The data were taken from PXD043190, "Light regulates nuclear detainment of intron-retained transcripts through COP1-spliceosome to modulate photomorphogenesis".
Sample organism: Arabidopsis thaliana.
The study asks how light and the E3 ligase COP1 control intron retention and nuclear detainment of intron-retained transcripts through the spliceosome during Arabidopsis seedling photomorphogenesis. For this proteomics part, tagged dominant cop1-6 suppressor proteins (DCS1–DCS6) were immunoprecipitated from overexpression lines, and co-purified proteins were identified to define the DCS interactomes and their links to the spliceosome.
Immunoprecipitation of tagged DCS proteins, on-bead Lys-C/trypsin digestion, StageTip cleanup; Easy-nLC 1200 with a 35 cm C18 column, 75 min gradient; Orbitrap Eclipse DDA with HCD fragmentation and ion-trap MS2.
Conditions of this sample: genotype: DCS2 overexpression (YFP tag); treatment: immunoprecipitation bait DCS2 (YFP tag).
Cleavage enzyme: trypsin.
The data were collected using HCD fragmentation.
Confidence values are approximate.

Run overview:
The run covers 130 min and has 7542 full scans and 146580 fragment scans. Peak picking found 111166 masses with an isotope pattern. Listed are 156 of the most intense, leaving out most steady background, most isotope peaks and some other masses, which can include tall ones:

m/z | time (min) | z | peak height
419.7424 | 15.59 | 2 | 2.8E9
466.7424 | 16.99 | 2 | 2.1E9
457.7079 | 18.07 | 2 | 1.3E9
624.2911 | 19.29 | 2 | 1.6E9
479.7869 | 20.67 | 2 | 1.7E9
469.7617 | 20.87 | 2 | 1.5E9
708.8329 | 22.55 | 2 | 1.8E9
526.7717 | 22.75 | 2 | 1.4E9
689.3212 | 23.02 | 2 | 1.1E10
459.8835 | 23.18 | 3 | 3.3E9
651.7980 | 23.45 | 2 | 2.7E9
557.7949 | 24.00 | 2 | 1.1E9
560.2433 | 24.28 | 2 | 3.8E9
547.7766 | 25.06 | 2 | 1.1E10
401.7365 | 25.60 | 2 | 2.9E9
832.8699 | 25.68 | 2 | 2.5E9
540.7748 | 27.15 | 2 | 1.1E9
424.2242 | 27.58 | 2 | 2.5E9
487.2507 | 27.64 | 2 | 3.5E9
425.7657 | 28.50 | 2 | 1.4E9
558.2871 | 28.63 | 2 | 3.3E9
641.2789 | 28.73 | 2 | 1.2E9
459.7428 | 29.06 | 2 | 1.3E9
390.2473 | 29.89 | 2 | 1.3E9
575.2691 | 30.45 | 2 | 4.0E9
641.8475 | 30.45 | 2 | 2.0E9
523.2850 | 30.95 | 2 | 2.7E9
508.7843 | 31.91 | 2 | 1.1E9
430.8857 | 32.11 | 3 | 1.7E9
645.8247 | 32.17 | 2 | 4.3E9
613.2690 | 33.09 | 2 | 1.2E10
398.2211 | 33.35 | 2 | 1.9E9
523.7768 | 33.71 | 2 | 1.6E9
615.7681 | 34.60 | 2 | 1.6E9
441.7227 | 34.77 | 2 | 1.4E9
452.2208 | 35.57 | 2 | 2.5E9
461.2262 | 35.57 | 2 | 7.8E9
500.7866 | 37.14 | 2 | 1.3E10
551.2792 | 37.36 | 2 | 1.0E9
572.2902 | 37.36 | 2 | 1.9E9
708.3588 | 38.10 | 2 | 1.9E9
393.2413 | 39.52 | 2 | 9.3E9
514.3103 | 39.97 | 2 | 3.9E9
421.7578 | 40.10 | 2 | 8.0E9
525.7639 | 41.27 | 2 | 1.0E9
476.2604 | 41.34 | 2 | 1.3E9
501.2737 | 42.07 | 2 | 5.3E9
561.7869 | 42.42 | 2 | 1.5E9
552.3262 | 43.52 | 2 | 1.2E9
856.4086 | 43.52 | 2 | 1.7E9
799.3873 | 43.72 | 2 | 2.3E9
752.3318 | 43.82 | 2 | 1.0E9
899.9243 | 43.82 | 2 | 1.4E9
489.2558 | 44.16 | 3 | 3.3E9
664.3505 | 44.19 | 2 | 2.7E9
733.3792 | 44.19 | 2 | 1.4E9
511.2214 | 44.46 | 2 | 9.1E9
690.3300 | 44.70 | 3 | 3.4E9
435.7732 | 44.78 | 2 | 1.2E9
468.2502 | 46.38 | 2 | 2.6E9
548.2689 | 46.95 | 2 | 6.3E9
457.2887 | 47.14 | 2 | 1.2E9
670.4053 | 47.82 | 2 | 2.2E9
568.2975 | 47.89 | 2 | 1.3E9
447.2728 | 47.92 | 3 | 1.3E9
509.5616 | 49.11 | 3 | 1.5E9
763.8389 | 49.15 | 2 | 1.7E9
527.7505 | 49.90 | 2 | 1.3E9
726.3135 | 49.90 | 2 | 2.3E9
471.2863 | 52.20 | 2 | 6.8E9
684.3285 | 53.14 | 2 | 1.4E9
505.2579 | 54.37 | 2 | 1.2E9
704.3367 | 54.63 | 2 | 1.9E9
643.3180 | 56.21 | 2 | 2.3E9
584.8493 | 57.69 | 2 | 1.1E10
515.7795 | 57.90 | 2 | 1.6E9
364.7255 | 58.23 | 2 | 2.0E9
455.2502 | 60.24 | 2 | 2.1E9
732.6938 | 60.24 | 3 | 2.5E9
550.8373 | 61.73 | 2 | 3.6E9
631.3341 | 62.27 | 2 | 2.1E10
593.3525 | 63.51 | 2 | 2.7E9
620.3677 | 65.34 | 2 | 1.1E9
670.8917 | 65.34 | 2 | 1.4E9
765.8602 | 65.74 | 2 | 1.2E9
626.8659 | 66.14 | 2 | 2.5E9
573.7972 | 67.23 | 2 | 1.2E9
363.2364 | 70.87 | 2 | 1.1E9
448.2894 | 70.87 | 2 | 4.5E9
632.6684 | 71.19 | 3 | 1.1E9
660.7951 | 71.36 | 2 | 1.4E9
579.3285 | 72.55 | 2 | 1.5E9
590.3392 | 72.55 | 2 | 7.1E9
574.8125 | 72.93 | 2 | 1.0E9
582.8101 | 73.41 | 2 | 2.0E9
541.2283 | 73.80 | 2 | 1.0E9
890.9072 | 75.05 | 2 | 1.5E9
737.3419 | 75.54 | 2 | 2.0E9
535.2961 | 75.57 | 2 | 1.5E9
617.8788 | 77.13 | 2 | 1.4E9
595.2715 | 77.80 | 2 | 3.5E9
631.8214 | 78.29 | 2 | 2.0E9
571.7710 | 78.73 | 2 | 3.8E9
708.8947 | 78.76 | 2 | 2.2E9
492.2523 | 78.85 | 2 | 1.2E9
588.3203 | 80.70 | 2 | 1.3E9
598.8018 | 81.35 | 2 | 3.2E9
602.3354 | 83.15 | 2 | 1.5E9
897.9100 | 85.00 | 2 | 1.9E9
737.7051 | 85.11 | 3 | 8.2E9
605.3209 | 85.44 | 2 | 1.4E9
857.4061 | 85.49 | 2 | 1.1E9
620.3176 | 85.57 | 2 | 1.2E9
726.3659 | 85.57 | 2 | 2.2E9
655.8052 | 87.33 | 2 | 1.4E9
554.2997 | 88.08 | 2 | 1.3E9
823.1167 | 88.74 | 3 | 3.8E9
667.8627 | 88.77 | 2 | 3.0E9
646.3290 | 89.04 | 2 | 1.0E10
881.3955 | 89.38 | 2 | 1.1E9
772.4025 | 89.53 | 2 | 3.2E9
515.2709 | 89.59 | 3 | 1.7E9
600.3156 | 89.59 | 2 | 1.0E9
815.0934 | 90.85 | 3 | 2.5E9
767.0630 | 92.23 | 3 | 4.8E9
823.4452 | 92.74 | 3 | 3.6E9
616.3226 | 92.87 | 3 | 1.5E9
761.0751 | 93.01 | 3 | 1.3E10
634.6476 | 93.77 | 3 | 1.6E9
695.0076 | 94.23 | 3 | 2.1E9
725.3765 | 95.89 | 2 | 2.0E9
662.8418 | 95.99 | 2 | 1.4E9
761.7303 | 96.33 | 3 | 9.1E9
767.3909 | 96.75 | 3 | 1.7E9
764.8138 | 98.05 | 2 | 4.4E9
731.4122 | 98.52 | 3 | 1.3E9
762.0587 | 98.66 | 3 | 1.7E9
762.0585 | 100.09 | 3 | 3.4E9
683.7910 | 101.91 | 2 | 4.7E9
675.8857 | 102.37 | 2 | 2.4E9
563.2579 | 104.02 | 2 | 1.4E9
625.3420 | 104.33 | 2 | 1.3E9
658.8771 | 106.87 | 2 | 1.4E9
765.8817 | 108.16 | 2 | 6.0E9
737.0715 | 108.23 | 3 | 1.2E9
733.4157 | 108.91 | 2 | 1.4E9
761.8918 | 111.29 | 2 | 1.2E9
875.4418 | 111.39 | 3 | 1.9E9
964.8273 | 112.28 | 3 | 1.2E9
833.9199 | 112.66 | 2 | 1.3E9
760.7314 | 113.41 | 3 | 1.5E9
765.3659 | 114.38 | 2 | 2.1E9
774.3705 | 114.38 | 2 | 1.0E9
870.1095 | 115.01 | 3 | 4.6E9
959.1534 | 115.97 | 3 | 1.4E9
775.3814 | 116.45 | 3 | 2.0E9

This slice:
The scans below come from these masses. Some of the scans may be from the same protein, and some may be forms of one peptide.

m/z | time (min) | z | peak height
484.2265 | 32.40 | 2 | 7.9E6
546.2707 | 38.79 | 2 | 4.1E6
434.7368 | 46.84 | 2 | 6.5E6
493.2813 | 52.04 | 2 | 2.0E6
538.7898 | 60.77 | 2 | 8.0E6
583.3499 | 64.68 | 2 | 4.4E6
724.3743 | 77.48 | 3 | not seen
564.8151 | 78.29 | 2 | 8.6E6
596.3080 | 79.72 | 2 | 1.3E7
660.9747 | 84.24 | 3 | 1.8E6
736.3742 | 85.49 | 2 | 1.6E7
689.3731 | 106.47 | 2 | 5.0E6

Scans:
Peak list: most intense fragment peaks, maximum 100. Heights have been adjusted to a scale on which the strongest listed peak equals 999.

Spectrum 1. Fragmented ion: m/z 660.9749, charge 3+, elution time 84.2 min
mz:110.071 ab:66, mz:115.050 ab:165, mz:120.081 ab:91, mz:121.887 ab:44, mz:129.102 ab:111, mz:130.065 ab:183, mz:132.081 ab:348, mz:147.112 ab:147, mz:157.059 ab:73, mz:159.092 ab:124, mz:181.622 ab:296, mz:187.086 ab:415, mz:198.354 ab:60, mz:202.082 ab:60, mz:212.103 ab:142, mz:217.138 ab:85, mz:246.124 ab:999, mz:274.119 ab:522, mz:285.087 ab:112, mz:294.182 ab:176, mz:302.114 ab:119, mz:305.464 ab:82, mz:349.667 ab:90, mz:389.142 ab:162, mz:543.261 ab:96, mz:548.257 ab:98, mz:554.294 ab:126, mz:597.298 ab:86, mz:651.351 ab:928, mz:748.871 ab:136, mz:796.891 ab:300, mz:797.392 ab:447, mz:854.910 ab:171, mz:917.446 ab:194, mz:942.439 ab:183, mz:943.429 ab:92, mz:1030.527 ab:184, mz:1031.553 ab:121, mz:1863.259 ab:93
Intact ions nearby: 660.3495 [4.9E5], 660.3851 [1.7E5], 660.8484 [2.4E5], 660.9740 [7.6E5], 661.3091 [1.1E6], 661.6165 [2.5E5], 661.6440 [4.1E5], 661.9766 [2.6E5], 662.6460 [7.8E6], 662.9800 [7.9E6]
Assignment: SWDPNSTYIHEPPYFK 99%
Source protein: Aconitate hydratase 3, mitochondrial (ACO3, Q9SIB9) (or a close relative)
Assignments:
ion	m/z
imm. H	110.071
imm. F	120.081
y1-H2O	129.102
y1	147.112
imm. W	159.092
int. NS	202.082
int. PN	212.103
a2	246.124
b2	274.119
y2	294.182
int. WD	302.114
b3	389.142
y4	554.294
y9²⁺	597.298
y5	651.351
y13²⁺	796.891
y13²⁺ M+1	797.392
y7	917.446
y8	1030.527

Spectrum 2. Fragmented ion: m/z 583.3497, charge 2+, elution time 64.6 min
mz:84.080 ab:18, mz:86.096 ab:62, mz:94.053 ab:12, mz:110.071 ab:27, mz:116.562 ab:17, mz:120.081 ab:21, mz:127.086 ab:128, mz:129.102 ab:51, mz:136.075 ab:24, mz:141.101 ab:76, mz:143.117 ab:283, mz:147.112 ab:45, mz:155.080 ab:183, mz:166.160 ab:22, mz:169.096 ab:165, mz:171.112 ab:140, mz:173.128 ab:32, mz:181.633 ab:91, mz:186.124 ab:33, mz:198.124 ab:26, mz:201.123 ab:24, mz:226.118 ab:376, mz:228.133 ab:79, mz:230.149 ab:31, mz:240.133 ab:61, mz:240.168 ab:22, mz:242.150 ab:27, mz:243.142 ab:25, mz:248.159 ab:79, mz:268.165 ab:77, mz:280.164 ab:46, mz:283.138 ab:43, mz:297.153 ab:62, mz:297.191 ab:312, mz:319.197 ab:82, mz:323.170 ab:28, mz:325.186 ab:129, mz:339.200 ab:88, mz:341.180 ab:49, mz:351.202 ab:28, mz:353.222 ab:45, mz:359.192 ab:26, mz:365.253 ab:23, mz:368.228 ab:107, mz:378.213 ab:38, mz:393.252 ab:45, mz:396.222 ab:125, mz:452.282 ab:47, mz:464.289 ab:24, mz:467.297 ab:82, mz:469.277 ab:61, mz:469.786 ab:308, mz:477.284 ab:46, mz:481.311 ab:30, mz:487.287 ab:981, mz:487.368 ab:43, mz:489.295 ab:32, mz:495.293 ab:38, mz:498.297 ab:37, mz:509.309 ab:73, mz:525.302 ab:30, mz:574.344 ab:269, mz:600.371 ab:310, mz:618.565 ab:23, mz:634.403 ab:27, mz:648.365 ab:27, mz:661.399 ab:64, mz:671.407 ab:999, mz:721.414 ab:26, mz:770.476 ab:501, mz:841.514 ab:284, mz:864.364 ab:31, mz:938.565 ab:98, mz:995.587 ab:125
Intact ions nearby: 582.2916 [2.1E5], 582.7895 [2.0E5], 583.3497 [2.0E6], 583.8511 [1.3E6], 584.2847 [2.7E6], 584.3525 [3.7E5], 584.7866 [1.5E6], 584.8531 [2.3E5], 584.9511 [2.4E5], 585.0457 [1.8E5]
Assignment: GIGPAVAIPAATK 99%
Source protein: 3-ketoacyl-CoA thiolase 5, peroxisomal (KAT5, Q570C8)
Assignments:
ion	m/z
imm. K-NH3	84.080
imm. L/I	86.096
int. GP-CO	127.086
y1-H2O	129.102
int. PA-CO	141.101
a2	143.117
y1	147.112
int. GP	155.080
int. PA	169.096
b2	171.112
int. GPA	226.118
b3	228.133
y2-H2O	230.149
int. PAA	240.133
int. AVA	242.150
y2	248.159
int. IGP	268.165
a4	297.191
y3	319.197
b4	325.186
int. IGPA	339.200
int. PAAT	341.180
a5	368.228
b5-H2O	378.213
b5	396.222
a6	467.297
y5-H2O	469.277
y10²⁺	469.786
b6-H2O	477.284
y5	487.287
y11-H2O²⁺	489.295
b6	495.293
y11²⁺	498.297
parent-H2O²⁺	574.344
y6	600.371
b8-H2O	661.399
y7	671.407
y8	770.476
y9	841.514
y10	938.565
y11	995.587

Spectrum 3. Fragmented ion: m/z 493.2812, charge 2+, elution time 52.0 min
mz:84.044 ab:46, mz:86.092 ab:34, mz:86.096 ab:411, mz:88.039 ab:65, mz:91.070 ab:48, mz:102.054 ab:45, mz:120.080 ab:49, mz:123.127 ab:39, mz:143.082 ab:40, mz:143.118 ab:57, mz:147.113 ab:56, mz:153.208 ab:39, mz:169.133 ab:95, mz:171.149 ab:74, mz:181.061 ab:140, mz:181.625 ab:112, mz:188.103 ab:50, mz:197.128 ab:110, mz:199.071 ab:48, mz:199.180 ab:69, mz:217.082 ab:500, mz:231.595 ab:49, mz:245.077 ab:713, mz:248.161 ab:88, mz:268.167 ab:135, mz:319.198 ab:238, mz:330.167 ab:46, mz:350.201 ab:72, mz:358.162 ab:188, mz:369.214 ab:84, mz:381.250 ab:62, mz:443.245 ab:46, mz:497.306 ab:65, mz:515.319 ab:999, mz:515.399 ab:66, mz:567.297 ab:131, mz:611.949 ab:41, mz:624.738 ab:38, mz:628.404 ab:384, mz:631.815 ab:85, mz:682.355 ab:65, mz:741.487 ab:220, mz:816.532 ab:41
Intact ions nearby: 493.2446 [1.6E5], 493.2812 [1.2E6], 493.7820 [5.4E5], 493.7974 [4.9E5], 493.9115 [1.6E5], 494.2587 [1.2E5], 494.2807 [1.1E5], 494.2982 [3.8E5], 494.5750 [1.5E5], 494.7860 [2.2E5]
Assignment: DEIIPVATK 99%
Source protein: 3-ketoacyl-CoA thiolase 5, peroxisomal (KAT5, Q570C8)
Assignments:
ion	m/z
imm. E-H2O	84.044
imm. L/I	86.096
a1	88.039
imm. E	102.054
y1	147.113
int. PV-CO	169.133
int. PV	197.128
a2	217.082
b2	245.077
y2	248.161
int. PVA	268.167
y3	319.198
a3	330.167
b3	358.162
int. PVAT	369.214
int. IPVA	381.250
y5-H2O	497.306
y5	515.319
y6	628.404
y7	741.487

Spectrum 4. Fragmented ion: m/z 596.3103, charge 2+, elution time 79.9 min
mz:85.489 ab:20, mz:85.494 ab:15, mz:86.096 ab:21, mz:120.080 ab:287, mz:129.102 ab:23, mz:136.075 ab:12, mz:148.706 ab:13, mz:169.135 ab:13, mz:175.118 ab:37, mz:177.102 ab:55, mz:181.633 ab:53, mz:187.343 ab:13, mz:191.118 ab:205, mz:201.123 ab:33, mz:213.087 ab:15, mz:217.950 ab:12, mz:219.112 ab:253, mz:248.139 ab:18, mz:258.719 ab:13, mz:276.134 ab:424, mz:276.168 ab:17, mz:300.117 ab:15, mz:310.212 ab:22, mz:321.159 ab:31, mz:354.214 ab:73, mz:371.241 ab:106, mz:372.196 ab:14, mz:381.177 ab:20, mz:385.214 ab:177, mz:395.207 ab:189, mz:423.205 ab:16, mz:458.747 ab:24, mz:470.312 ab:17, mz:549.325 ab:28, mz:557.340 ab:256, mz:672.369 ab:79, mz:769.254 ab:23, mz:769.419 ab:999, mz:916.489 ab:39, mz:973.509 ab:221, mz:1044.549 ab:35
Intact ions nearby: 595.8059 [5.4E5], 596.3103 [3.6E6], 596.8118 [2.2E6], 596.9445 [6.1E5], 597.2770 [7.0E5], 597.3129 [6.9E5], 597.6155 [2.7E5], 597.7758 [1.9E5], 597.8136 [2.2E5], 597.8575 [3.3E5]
Assignment: FAGFPDSVPVR 99%
Source protein: 3-ketoacyl-CoA thiolase 5, peroxisomal (KAT5, Q570C8)
Assignments:
ion	m/z
imm. F	120.080
y1	175.118
a2	191.118
int. PD	213.087
b2	219.112
a3	248.139
b3	276.134
int. PDS	300.117
y3-NH3	354.214
y3	371.241
y7²⁺	385.214
a4	395.207
b4	423.205
y8²⁺	458.747
y4	470.312
y5	557.340
y6	672.369
y7	769.419
y8	916.489
y9	973.509
y10	1044.549

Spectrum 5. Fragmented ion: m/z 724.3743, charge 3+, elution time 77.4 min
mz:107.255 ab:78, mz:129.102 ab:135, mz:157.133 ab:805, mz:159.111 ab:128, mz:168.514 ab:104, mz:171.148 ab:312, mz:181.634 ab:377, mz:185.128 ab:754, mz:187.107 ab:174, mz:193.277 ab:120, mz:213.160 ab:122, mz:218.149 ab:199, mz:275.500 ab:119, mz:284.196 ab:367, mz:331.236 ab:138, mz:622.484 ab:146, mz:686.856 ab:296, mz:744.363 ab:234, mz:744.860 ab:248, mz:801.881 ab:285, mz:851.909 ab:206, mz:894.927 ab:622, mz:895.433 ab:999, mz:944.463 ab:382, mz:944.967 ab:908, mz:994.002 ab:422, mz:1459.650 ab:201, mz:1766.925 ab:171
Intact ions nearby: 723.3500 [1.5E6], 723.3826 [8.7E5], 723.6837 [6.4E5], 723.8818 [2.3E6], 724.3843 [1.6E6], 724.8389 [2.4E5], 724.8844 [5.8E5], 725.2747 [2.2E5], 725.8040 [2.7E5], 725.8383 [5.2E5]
Assignment: AIVVSVDDGVRPNSNMADLAK 90%
Source protein: 3-ketoacyl-CoA thiolase 5, peroxisomal (KAT5, Q570C8)
Assignments:
ion	m/z
y1-H2O	129.102
a2	157.133
int. VS-CO	159.111
b2	185.128
int. VS	187.107
int. IV	213.160
y2	218.149
b3	284.196
y3	331.236
y13²⁺	686.856
y14²⁺	744.363
y14²⁺ M+1	744.860
y15²⁺	801.881
y17²⁺	894.927
y17²⁺ M+1	895.433
y18²⁺	944.463
y19²⁺	994.002

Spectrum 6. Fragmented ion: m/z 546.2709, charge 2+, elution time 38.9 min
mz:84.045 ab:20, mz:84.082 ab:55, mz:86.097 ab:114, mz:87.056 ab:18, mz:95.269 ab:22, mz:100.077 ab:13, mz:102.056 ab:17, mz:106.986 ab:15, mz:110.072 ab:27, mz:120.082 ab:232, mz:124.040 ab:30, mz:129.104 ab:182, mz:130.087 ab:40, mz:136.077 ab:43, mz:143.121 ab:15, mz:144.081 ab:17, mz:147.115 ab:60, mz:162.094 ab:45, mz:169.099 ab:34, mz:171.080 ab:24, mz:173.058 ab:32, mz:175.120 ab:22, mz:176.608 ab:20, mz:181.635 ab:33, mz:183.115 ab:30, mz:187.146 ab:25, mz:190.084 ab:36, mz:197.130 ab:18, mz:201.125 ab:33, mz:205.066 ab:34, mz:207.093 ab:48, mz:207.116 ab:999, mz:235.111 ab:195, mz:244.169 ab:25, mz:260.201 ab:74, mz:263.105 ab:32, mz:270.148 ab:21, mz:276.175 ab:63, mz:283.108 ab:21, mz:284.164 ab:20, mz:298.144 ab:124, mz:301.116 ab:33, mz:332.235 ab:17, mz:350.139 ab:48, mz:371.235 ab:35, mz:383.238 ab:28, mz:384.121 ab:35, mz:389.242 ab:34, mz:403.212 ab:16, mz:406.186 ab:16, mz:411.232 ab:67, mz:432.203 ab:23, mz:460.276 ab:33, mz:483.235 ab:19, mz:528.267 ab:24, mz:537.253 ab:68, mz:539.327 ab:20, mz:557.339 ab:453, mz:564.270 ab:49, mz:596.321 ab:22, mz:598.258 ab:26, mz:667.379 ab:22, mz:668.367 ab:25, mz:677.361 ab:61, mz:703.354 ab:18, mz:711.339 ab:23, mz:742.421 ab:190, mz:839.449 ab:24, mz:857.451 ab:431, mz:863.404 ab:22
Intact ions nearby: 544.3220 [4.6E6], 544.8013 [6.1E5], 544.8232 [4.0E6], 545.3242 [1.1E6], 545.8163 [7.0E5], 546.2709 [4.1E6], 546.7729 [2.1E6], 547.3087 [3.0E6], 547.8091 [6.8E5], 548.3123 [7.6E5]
Assignment: SFDGQPAELK 99%
Source protein: Aconitate hydratase 3, mitochondrial (ACO3, Q9SIB9)
Assignments:
ion	m/z
imm. E-H2O	84.045
imm. K-NH3	84.082
imm. L/I	86.097
imm. E	102.056
imm. F	120.082
y1-H2O	129.104
y1-NH3	130.087
y1	147.115
int. PA	169.099
int. DG	173.058
a2	207.116
b2	235.111
y2	260.201
int. FD	263.105
int. PAE	298.144
b3	350.139
y3-H2O	371.235
y3	389.242
int. PAEL	411.232
y5-H2O	539.327
y5	557.339
y6-H2O	667.379
y6-NH3	668.367
y7	742.421
y8-H2O	839.449
y8	857.451

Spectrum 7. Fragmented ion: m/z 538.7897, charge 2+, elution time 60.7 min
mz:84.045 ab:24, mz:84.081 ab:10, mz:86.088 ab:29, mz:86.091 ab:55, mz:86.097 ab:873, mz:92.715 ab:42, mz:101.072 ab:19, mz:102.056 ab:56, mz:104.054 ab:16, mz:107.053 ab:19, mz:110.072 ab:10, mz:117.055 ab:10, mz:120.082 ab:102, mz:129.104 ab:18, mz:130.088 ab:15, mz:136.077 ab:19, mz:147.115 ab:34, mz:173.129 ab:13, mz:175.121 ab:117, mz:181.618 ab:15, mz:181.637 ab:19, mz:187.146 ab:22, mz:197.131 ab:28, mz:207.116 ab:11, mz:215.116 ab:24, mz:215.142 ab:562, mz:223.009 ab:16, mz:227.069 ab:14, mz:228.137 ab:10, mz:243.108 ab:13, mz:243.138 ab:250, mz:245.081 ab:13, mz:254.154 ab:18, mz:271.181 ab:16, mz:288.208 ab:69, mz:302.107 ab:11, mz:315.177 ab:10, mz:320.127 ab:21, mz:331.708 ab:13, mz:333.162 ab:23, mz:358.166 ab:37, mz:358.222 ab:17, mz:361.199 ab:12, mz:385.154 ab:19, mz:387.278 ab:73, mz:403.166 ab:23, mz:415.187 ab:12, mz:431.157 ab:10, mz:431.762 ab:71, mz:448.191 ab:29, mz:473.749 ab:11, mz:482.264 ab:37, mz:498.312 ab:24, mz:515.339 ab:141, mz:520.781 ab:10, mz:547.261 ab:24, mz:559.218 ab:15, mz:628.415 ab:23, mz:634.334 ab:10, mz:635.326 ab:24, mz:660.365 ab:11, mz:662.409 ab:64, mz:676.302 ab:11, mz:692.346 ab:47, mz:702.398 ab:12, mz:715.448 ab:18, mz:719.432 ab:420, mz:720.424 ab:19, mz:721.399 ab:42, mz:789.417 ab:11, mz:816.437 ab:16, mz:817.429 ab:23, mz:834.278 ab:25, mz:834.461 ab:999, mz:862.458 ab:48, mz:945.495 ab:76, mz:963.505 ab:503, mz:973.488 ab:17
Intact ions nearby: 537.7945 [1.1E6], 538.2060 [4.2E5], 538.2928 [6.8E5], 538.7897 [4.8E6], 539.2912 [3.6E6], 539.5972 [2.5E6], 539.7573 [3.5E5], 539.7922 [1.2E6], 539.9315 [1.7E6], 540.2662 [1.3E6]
Assignment: IEDGFQVIR 99%
Source protein: Aldehyde dehydrogenase family 3 member I1, chloroplastic (ALDH3I1, Q8W033)
Assignments:
ion	m/z
imm. E-H2O	84.045
imm. L/I	86.097
imm. Q	101.072
imm. E	102.056
imm. F	120.082
y1	175.121
a2	215.142
int. ED-H2O	227.069
int. QV	228.137
b2	243.138
int. ED	245.081
y2-NH3	271.181
y2	288.208
int. DGF	320.127
y5²⁺	331.708
int. GFQ	333.162
b3	358.166
y3	387.278
b4	415.187
int. DGFQ	448.191
y4-NH3	498.312
y4	515.339
y5	662.409
y6-NH3	702.398
y6	719.432
y7-NH3	817.429
y7	834.461
y8-H2O	945.495
y8	963.505

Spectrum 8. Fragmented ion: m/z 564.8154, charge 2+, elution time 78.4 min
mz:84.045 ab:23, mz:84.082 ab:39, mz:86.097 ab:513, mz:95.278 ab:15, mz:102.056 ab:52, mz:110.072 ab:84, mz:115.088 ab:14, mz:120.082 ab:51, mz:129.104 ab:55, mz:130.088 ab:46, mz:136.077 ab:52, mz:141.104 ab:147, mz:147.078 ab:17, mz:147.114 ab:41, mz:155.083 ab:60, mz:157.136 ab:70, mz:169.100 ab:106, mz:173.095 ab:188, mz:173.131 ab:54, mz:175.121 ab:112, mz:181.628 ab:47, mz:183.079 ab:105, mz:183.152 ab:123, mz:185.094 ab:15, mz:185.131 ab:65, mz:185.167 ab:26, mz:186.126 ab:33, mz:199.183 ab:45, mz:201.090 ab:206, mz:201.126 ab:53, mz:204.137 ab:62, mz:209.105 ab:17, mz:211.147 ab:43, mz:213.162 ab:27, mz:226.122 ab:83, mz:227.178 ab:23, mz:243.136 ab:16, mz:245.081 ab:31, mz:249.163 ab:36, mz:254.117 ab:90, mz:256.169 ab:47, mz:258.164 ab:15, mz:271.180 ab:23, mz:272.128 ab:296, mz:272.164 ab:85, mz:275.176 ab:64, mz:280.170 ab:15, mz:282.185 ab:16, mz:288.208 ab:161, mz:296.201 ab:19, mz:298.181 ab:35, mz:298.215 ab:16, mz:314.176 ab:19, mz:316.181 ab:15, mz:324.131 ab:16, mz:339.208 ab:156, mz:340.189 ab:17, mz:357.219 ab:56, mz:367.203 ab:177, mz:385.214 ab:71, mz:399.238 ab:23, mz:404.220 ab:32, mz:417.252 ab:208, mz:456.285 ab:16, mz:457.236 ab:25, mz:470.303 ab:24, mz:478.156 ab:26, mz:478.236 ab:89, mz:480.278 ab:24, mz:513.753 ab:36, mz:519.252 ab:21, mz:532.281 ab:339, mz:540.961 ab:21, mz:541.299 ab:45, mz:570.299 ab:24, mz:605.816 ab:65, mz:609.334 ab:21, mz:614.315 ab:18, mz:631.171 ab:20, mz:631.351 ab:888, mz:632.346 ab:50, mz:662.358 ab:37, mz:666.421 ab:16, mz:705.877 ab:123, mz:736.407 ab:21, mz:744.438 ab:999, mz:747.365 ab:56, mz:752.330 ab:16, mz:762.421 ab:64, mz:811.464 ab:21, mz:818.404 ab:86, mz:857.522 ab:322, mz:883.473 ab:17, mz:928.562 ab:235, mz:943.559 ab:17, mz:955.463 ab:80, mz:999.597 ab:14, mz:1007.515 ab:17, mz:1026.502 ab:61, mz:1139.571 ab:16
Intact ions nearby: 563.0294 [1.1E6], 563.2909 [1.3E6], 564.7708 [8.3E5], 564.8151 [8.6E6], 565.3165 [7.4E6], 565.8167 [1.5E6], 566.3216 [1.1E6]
Assignment: EAALLVDELR 99%
Source protein: Aldehyde dehydrogenase family 3 member I1, chloroplastic (ALDH3I1, Q8W033)
Assignments:
ion	m/z
imm. E-H2O	84.045
imm. L/I	86.097
a1	102.056
int. AL-CO	157.136
a2	173.095
y1	175.121
b2-H2O	183.079
int. AL	185.131
int. LV-CO	185.167
int. LL-CO	199.183
b2	201.090
int. LV	213.162
int. LL	227.178
int. EL	243.136
int. DE	245.081
b3-H2O	254.117
int. AAL	256.169
y2-NH3	271.180
b3	272.128
y2	288.208
int. ALL	298.215
y5²⁺	316.181
a4	357.219
b4-H2O	367.203
b4	385.214
y3-H2O	399.238
y3	417.252
int. LVDE	457.236
y4	532.281
y5	631.351
y6	744.438
y7	857.522
y8	928.562
y9	999.597

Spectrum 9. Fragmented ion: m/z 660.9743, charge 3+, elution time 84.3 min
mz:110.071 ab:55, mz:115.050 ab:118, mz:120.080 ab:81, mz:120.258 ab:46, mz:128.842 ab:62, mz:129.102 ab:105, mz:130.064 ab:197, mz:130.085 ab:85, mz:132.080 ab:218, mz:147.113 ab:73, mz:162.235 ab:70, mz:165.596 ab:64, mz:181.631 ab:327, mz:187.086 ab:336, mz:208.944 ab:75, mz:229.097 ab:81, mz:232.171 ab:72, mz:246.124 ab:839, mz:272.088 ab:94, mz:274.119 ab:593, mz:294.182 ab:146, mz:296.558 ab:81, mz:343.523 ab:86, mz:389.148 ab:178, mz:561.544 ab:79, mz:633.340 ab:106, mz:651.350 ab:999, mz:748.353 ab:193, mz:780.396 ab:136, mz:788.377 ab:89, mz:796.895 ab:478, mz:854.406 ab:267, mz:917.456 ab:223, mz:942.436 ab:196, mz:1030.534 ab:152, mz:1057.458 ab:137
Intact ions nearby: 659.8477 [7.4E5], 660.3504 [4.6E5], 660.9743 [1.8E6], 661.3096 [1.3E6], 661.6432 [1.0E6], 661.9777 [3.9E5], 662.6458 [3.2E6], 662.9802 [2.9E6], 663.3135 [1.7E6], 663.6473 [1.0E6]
The same precursor as scan 1 and at about the same time. The peaks in common include scan 1's b2, b3, y1, y2, y5, y7, y8 and y13²⁺.
Assignment: SWDPNSTYIHEPPYFK 99%
Source protein: Aconitate hydratase 3, mitochondrial (ACO3, Q9SIB9) (or a close relative)
Assignments:
ion	m/z
imm. H	110.071
imm. F	120.080
y1-H2O	129.102
y1-NH3	130.085
y1	147.113
a2	246.124
b2	274.119
y2	294.182
b3	389.148
y5	651.350
y12²⁺	748.353
y6	780.396
y13-NH3²⁺	788.377
y13²⁺	796.895
y14²⁺	854.406
y7	917.456
y8	1030.534

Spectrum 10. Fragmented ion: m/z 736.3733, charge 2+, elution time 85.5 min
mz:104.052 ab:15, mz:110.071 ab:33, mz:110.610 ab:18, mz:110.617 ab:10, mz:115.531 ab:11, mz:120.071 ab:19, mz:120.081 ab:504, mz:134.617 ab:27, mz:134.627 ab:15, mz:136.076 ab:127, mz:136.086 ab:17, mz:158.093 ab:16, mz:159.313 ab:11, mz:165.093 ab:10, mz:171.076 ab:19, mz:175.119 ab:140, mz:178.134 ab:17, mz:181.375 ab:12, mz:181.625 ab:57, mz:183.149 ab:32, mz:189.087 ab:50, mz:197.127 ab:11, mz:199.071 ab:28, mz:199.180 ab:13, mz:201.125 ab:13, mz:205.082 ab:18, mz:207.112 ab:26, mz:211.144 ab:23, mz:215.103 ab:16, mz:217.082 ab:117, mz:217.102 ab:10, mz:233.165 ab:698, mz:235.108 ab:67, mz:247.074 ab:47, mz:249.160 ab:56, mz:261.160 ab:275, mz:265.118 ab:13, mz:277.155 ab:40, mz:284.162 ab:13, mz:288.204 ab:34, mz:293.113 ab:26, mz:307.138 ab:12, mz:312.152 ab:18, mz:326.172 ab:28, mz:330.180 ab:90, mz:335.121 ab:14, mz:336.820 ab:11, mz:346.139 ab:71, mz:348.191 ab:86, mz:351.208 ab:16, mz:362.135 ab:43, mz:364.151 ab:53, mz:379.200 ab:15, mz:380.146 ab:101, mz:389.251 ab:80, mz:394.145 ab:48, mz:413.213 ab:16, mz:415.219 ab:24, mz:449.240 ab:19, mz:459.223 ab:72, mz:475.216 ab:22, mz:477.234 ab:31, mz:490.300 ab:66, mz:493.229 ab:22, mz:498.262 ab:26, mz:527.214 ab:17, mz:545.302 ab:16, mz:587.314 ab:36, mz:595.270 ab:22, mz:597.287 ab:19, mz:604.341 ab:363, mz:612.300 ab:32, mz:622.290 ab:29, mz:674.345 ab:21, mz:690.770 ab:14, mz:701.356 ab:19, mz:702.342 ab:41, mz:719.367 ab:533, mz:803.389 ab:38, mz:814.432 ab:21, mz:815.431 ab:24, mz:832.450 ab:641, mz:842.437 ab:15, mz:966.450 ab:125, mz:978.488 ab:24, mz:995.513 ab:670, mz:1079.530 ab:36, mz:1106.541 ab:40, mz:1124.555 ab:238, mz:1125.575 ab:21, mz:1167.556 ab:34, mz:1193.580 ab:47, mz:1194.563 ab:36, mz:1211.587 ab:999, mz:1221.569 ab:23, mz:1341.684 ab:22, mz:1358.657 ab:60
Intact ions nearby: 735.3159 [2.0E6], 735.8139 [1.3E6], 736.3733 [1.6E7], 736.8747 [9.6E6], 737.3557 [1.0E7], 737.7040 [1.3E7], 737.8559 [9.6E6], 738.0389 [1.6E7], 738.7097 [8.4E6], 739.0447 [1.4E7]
Assignment: LFSEYLDNTTIR 99%
Source protein: Aldehyde dehydrogenase family 3 member I1, chloroplastic (ALDH3I1, Q8W033)
Assignments:
ion	m/z
imm. F	120.081
imm. Y	136.076
y1-NH3	158.093
y1	175.119
int. SE-CO	189.087
int. SE-H2O	199.071
int. FS-CO	207.112
int. SE	217.082
a2	233.165
int. FS	235.108
int. YL-CO	249.160
b2	261.160
int. EY-CO	265.118
int. YL	277.155
y2	288.204
int. EY	293.113
b3-H2O	330.180
int. FSE-H2O	346.139
b3	348.191
int. SEY-H2O	362.135
int. FSE	364.151
int. SEY	380.146
y3	389.251
a4	449.240
b4-H2O	459.223
b4	477.234
y4	490.300
int. SEYL	493.229
y8²⁺	498.262
int. FSEY	527.214
y5-NH3	587.314
y10-H2O²⁺	597.287
y5	604.341
b5-H2O	622.290
y6-H2O	701.356
y6-NH3	702.342
y6	719.367
y7-NH3	815.431
y7	832.450
y8-NH3	978.488
y8	995.513
y9-H2O	1106.541
y9	1124.555
y10-H2O	1193.580
y10-NH3	1194.563
y10	1211.587
y11	1358.657

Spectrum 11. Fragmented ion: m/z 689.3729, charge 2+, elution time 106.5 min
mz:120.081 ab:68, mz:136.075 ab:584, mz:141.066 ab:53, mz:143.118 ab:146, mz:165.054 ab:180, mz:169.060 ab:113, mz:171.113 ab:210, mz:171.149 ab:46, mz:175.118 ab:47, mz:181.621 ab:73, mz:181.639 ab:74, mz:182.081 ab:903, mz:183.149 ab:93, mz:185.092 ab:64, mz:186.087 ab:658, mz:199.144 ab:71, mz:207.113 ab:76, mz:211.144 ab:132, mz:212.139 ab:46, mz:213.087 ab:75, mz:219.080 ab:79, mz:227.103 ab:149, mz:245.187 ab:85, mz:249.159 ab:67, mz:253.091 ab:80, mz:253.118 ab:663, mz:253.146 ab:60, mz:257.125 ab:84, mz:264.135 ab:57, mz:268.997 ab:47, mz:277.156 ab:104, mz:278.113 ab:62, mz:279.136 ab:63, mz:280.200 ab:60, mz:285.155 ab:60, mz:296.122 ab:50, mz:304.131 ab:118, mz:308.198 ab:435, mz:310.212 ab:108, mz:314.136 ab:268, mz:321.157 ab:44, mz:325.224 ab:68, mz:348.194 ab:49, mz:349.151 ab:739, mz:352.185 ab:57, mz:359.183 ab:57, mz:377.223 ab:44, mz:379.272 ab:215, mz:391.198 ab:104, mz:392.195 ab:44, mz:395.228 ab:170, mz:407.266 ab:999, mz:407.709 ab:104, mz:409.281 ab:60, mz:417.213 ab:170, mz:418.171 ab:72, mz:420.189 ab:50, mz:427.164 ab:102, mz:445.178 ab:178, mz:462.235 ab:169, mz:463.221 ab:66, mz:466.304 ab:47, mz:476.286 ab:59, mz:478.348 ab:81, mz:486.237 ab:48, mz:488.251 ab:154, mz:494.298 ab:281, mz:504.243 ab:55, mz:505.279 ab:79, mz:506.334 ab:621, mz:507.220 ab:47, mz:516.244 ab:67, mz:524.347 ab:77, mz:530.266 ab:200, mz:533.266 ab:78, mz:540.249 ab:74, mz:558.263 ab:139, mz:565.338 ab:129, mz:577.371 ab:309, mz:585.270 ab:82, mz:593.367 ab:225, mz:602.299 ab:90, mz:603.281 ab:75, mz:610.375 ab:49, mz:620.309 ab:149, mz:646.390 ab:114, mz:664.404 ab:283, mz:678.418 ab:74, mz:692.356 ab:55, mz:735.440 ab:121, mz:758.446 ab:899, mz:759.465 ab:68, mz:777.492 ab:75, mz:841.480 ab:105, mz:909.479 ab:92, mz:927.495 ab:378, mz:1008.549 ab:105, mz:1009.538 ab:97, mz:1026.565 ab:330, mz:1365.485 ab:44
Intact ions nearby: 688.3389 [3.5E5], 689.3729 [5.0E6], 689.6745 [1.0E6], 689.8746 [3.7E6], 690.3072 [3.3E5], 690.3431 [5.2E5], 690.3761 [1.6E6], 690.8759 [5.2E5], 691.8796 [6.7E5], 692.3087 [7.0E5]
Assignment: ANYLASPPLVVAY 99%
Source protein: Aconitate hydratase 3, mitochondrial (ACO3, Q9SIB9) (or a close relative)
Assignments:
ion	m/z
imm. Y	136.075
b2-NH3	169.060
y1	182.081
b2	186.087
y2	253.118
int. PPL	308.198
int. PLV	310.212
a3	321.157
int. YLA	348.194
b3	349.151
y3	352.185
int. NYL	391.198
int. SPPL	395.228
int. PPLV	407.266
int. PLVV	409.281
b4	462.235
a5	505.279
int. PPLVV	506.334
b5-NH3	516.244
b5	533.266
int. PPLVVA	577.371
b6-H2O	602.299
b6-NH3	603.281
b6	620.309
y7	758.446
b9-H2O	909.479
b9	927.495
b10-H2O	1008.549
b10-NH3	1009.538
b10	1026.565

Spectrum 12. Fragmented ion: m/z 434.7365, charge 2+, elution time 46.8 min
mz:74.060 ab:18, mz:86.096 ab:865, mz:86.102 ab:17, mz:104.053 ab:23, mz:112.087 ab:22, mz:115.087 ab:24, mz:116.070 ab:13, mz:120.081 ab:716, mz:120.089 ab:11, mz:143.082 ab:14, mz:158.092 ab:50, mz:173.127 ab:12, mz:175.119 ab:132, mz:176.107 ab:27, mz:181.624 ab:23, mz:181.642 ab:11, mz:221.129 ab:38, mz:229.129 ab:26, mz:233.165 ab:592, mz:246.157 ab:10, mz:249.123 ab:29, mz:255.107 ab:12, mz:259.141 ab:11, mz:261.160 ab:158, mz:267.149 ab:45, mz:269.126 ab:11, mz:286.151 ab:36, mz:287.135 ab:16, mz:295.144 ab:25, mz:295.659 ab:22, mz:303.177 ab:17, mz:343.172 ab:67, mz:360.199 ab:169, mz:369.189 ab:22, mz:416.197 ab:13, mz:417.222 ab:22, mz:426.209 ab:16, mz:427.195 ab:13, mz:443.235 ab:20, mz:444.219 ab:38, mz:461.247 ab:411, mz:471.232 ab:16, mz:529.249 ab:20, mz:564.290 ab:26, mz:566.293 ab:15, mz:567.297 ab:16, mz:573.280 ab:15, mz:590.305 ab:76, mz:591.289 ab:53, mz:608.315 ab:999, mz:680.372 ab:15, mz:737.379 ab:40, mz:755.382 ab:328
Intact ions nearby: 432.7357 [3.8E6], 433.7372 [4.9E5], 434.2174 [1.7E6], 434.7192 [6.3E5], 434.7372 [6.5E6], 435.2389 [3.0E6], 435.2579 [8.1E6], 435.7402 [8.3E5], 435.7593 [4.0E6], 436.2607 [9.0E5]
Assignment: IFFTGGAR 99%
Source protein: Aldehyde dehydrogenase family 3 member I1, chloroplastic (ALDH3I1, Q8W033)
Assignments:
ion	m/z
imm. T	74.060
imm. L/I	86.096
imm. R-NH3	112.087
imm. F	120.081
y1-NH3	158.092
y1	175.119
int. FT-CO	221.129
y2-NH3	229.129
a2	233.165
y2	246.157
int. FT	249.123
b2	261.160
int. FF-CO	267.149
y3-NH3	286.151
int. TGGA	287.135
int. FF	295.144
y6-H2O²⁺	295.659
y3	303.177
y4-NH3	343.172
y4	360.199
y7-H2O²⁺	369.189
y5-H2O	443.235
y5-NH3	444.219
y5	461.247
b5	566.293
y6-H2O	590.305
y6-NH3	591.289
y6	608.315
y7-H2O	737.379
y7	755.382

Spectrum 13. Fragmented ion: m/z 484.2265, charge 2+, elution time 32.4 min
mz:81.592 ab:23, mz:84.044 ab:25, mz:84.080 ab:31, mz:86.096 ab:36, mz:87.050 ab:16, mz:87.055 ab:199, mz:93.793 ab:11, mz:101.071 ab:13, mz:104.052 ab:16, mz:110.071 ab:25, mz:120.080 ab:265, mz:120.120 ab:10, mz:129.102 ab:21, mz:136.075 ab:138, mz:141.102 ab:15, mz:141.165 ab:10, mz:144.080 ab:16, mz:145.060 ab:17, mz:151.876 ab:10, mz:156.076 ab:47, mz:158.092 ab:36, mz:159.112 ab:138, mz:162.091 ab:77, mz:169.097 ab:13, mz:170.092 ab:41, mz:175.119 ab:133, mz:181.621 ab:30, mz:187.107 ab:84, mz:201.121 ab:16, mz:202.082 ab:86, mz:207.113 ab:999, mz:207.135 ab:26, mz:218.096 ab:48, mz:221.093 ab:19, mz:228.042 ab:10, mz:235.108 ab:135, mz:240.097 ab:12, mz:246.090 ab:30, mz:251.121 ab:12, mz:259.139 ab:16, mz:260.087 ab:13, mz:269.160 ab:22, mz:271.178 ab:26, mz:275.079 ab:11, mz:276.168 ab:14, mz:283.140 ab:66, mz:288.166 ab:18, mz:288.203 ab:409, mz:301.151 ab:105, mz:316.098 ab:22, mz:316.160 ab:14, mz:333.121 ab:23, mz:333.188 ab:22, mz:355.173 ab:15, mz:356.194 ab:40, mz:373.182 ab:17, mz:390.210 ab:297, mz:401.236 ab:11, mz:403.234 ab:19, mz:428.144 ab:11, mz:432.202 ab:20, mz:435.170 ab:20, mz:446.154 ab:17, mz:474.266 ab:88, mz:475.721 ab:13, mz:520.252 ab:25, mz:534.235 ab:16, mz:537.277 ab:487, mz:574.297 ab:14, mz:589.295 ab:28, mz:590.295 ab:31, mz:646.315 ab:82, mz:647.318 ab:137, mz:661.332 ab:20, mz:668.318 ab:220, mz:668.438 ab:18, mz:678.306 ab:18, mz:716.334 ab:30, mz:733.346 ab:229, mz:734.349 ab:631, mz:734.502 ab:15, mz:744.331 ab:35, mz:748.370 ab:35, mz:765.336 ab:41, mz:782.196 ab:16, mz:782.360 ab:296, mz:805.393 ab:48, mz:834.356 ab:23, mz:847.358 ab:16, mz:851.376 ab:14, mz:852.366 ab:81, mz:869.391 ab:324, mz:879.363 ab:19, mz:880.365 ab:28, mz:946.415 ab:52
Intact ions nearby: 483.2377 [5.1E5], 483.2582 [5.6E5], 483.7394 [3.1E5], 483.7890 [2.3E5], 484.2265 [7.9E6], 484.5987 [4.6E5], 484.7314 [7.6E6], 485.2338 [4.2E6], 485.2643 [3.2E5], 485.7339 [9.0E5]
Assignment: SFSGDADLR 99%
Source protein: Aldehyde dehydrogenase family 3 member I1, chloroplastic (ALDH3I1, Q8W033)
Assignments:
ion	m/z
imm. L/I	86.096
imm. F	120.080
y1-NH3	158.092
y1	175.119
a2	207.113
b2	235.108
int. SGD	260.087
y2-NH3	271.178
y2	288.203
y3	403.234
y8-NH3²⁺	432.202
y4	474.266
y5	589.295
y6	646.315
y7	733.346
Likely co-fragmented peptide: VSNMFGGTR, 2+, precursor 484.73. Ions: b2 187.107, y2 276.168, b3 301.151, y3 333.188, y4 390.210, y5 537.277, y6 668.318, y7 782.360, y8 869.391

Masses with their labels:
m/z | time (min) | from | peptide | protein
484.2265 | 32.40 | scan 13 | SFSGDADLR | ALDH3I1
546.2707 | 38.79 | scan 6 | SFDGQPAELK | ACO3
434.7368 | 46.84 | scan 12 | IFFTGGAR | ALDH3I1
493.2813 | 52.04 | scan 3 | DEIIPVATK | KAT5
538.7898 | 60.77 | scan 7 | IEDGFQVIR | ALDH3I1
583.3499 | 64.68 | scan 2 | GIGPAVAIPAATK | KAT5
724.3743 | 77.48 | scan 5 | AIVVSVDDGVRPNSNMADLAK | KAT5
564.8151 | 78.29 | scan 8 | EAALLVDELR | ALDH3I1
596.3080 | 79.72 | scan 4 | FAGFPDSVPVR | KAT5
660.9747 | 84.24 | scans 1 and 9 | SWDPNSTYIHEPPYFK | ACO3 (or a close relative)
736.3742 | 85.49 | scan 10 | LFSEYLDNTTIR | ALDH3I1
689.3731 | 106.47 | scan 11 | ANYLASPPLVVAY | ACO3 (or a close relative)

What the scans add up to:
- Scans 1, 6, 9 and 11: 3 peptides of Aconitate hydratase 3, mitochondrial (ACO3, Q9SIB9). These scans cover residues 512-521, 644-656 and 731-746 of its 990 residues. 2 of the peptides could also come from a close relative.
- Scans 2, 3, 4 and 5: 4 peptides of 3-ketoacyl-CoA thiolase 5, peroxisomal (KAT5, Q570C8). These scans cover residues 121-131, 237-245, 256-276 and 335-347 of its 457 residues.
- Scans 7, 8, 10, 12 and 13: 5 peptides of Aldehyde dehydrogenase family 3 member I1, chloroplastic (ALDH3I1, Q8W033). These scans cover residues 74-83, 224-235, 255-262, 424-432 and 508-516 of its 550 residues.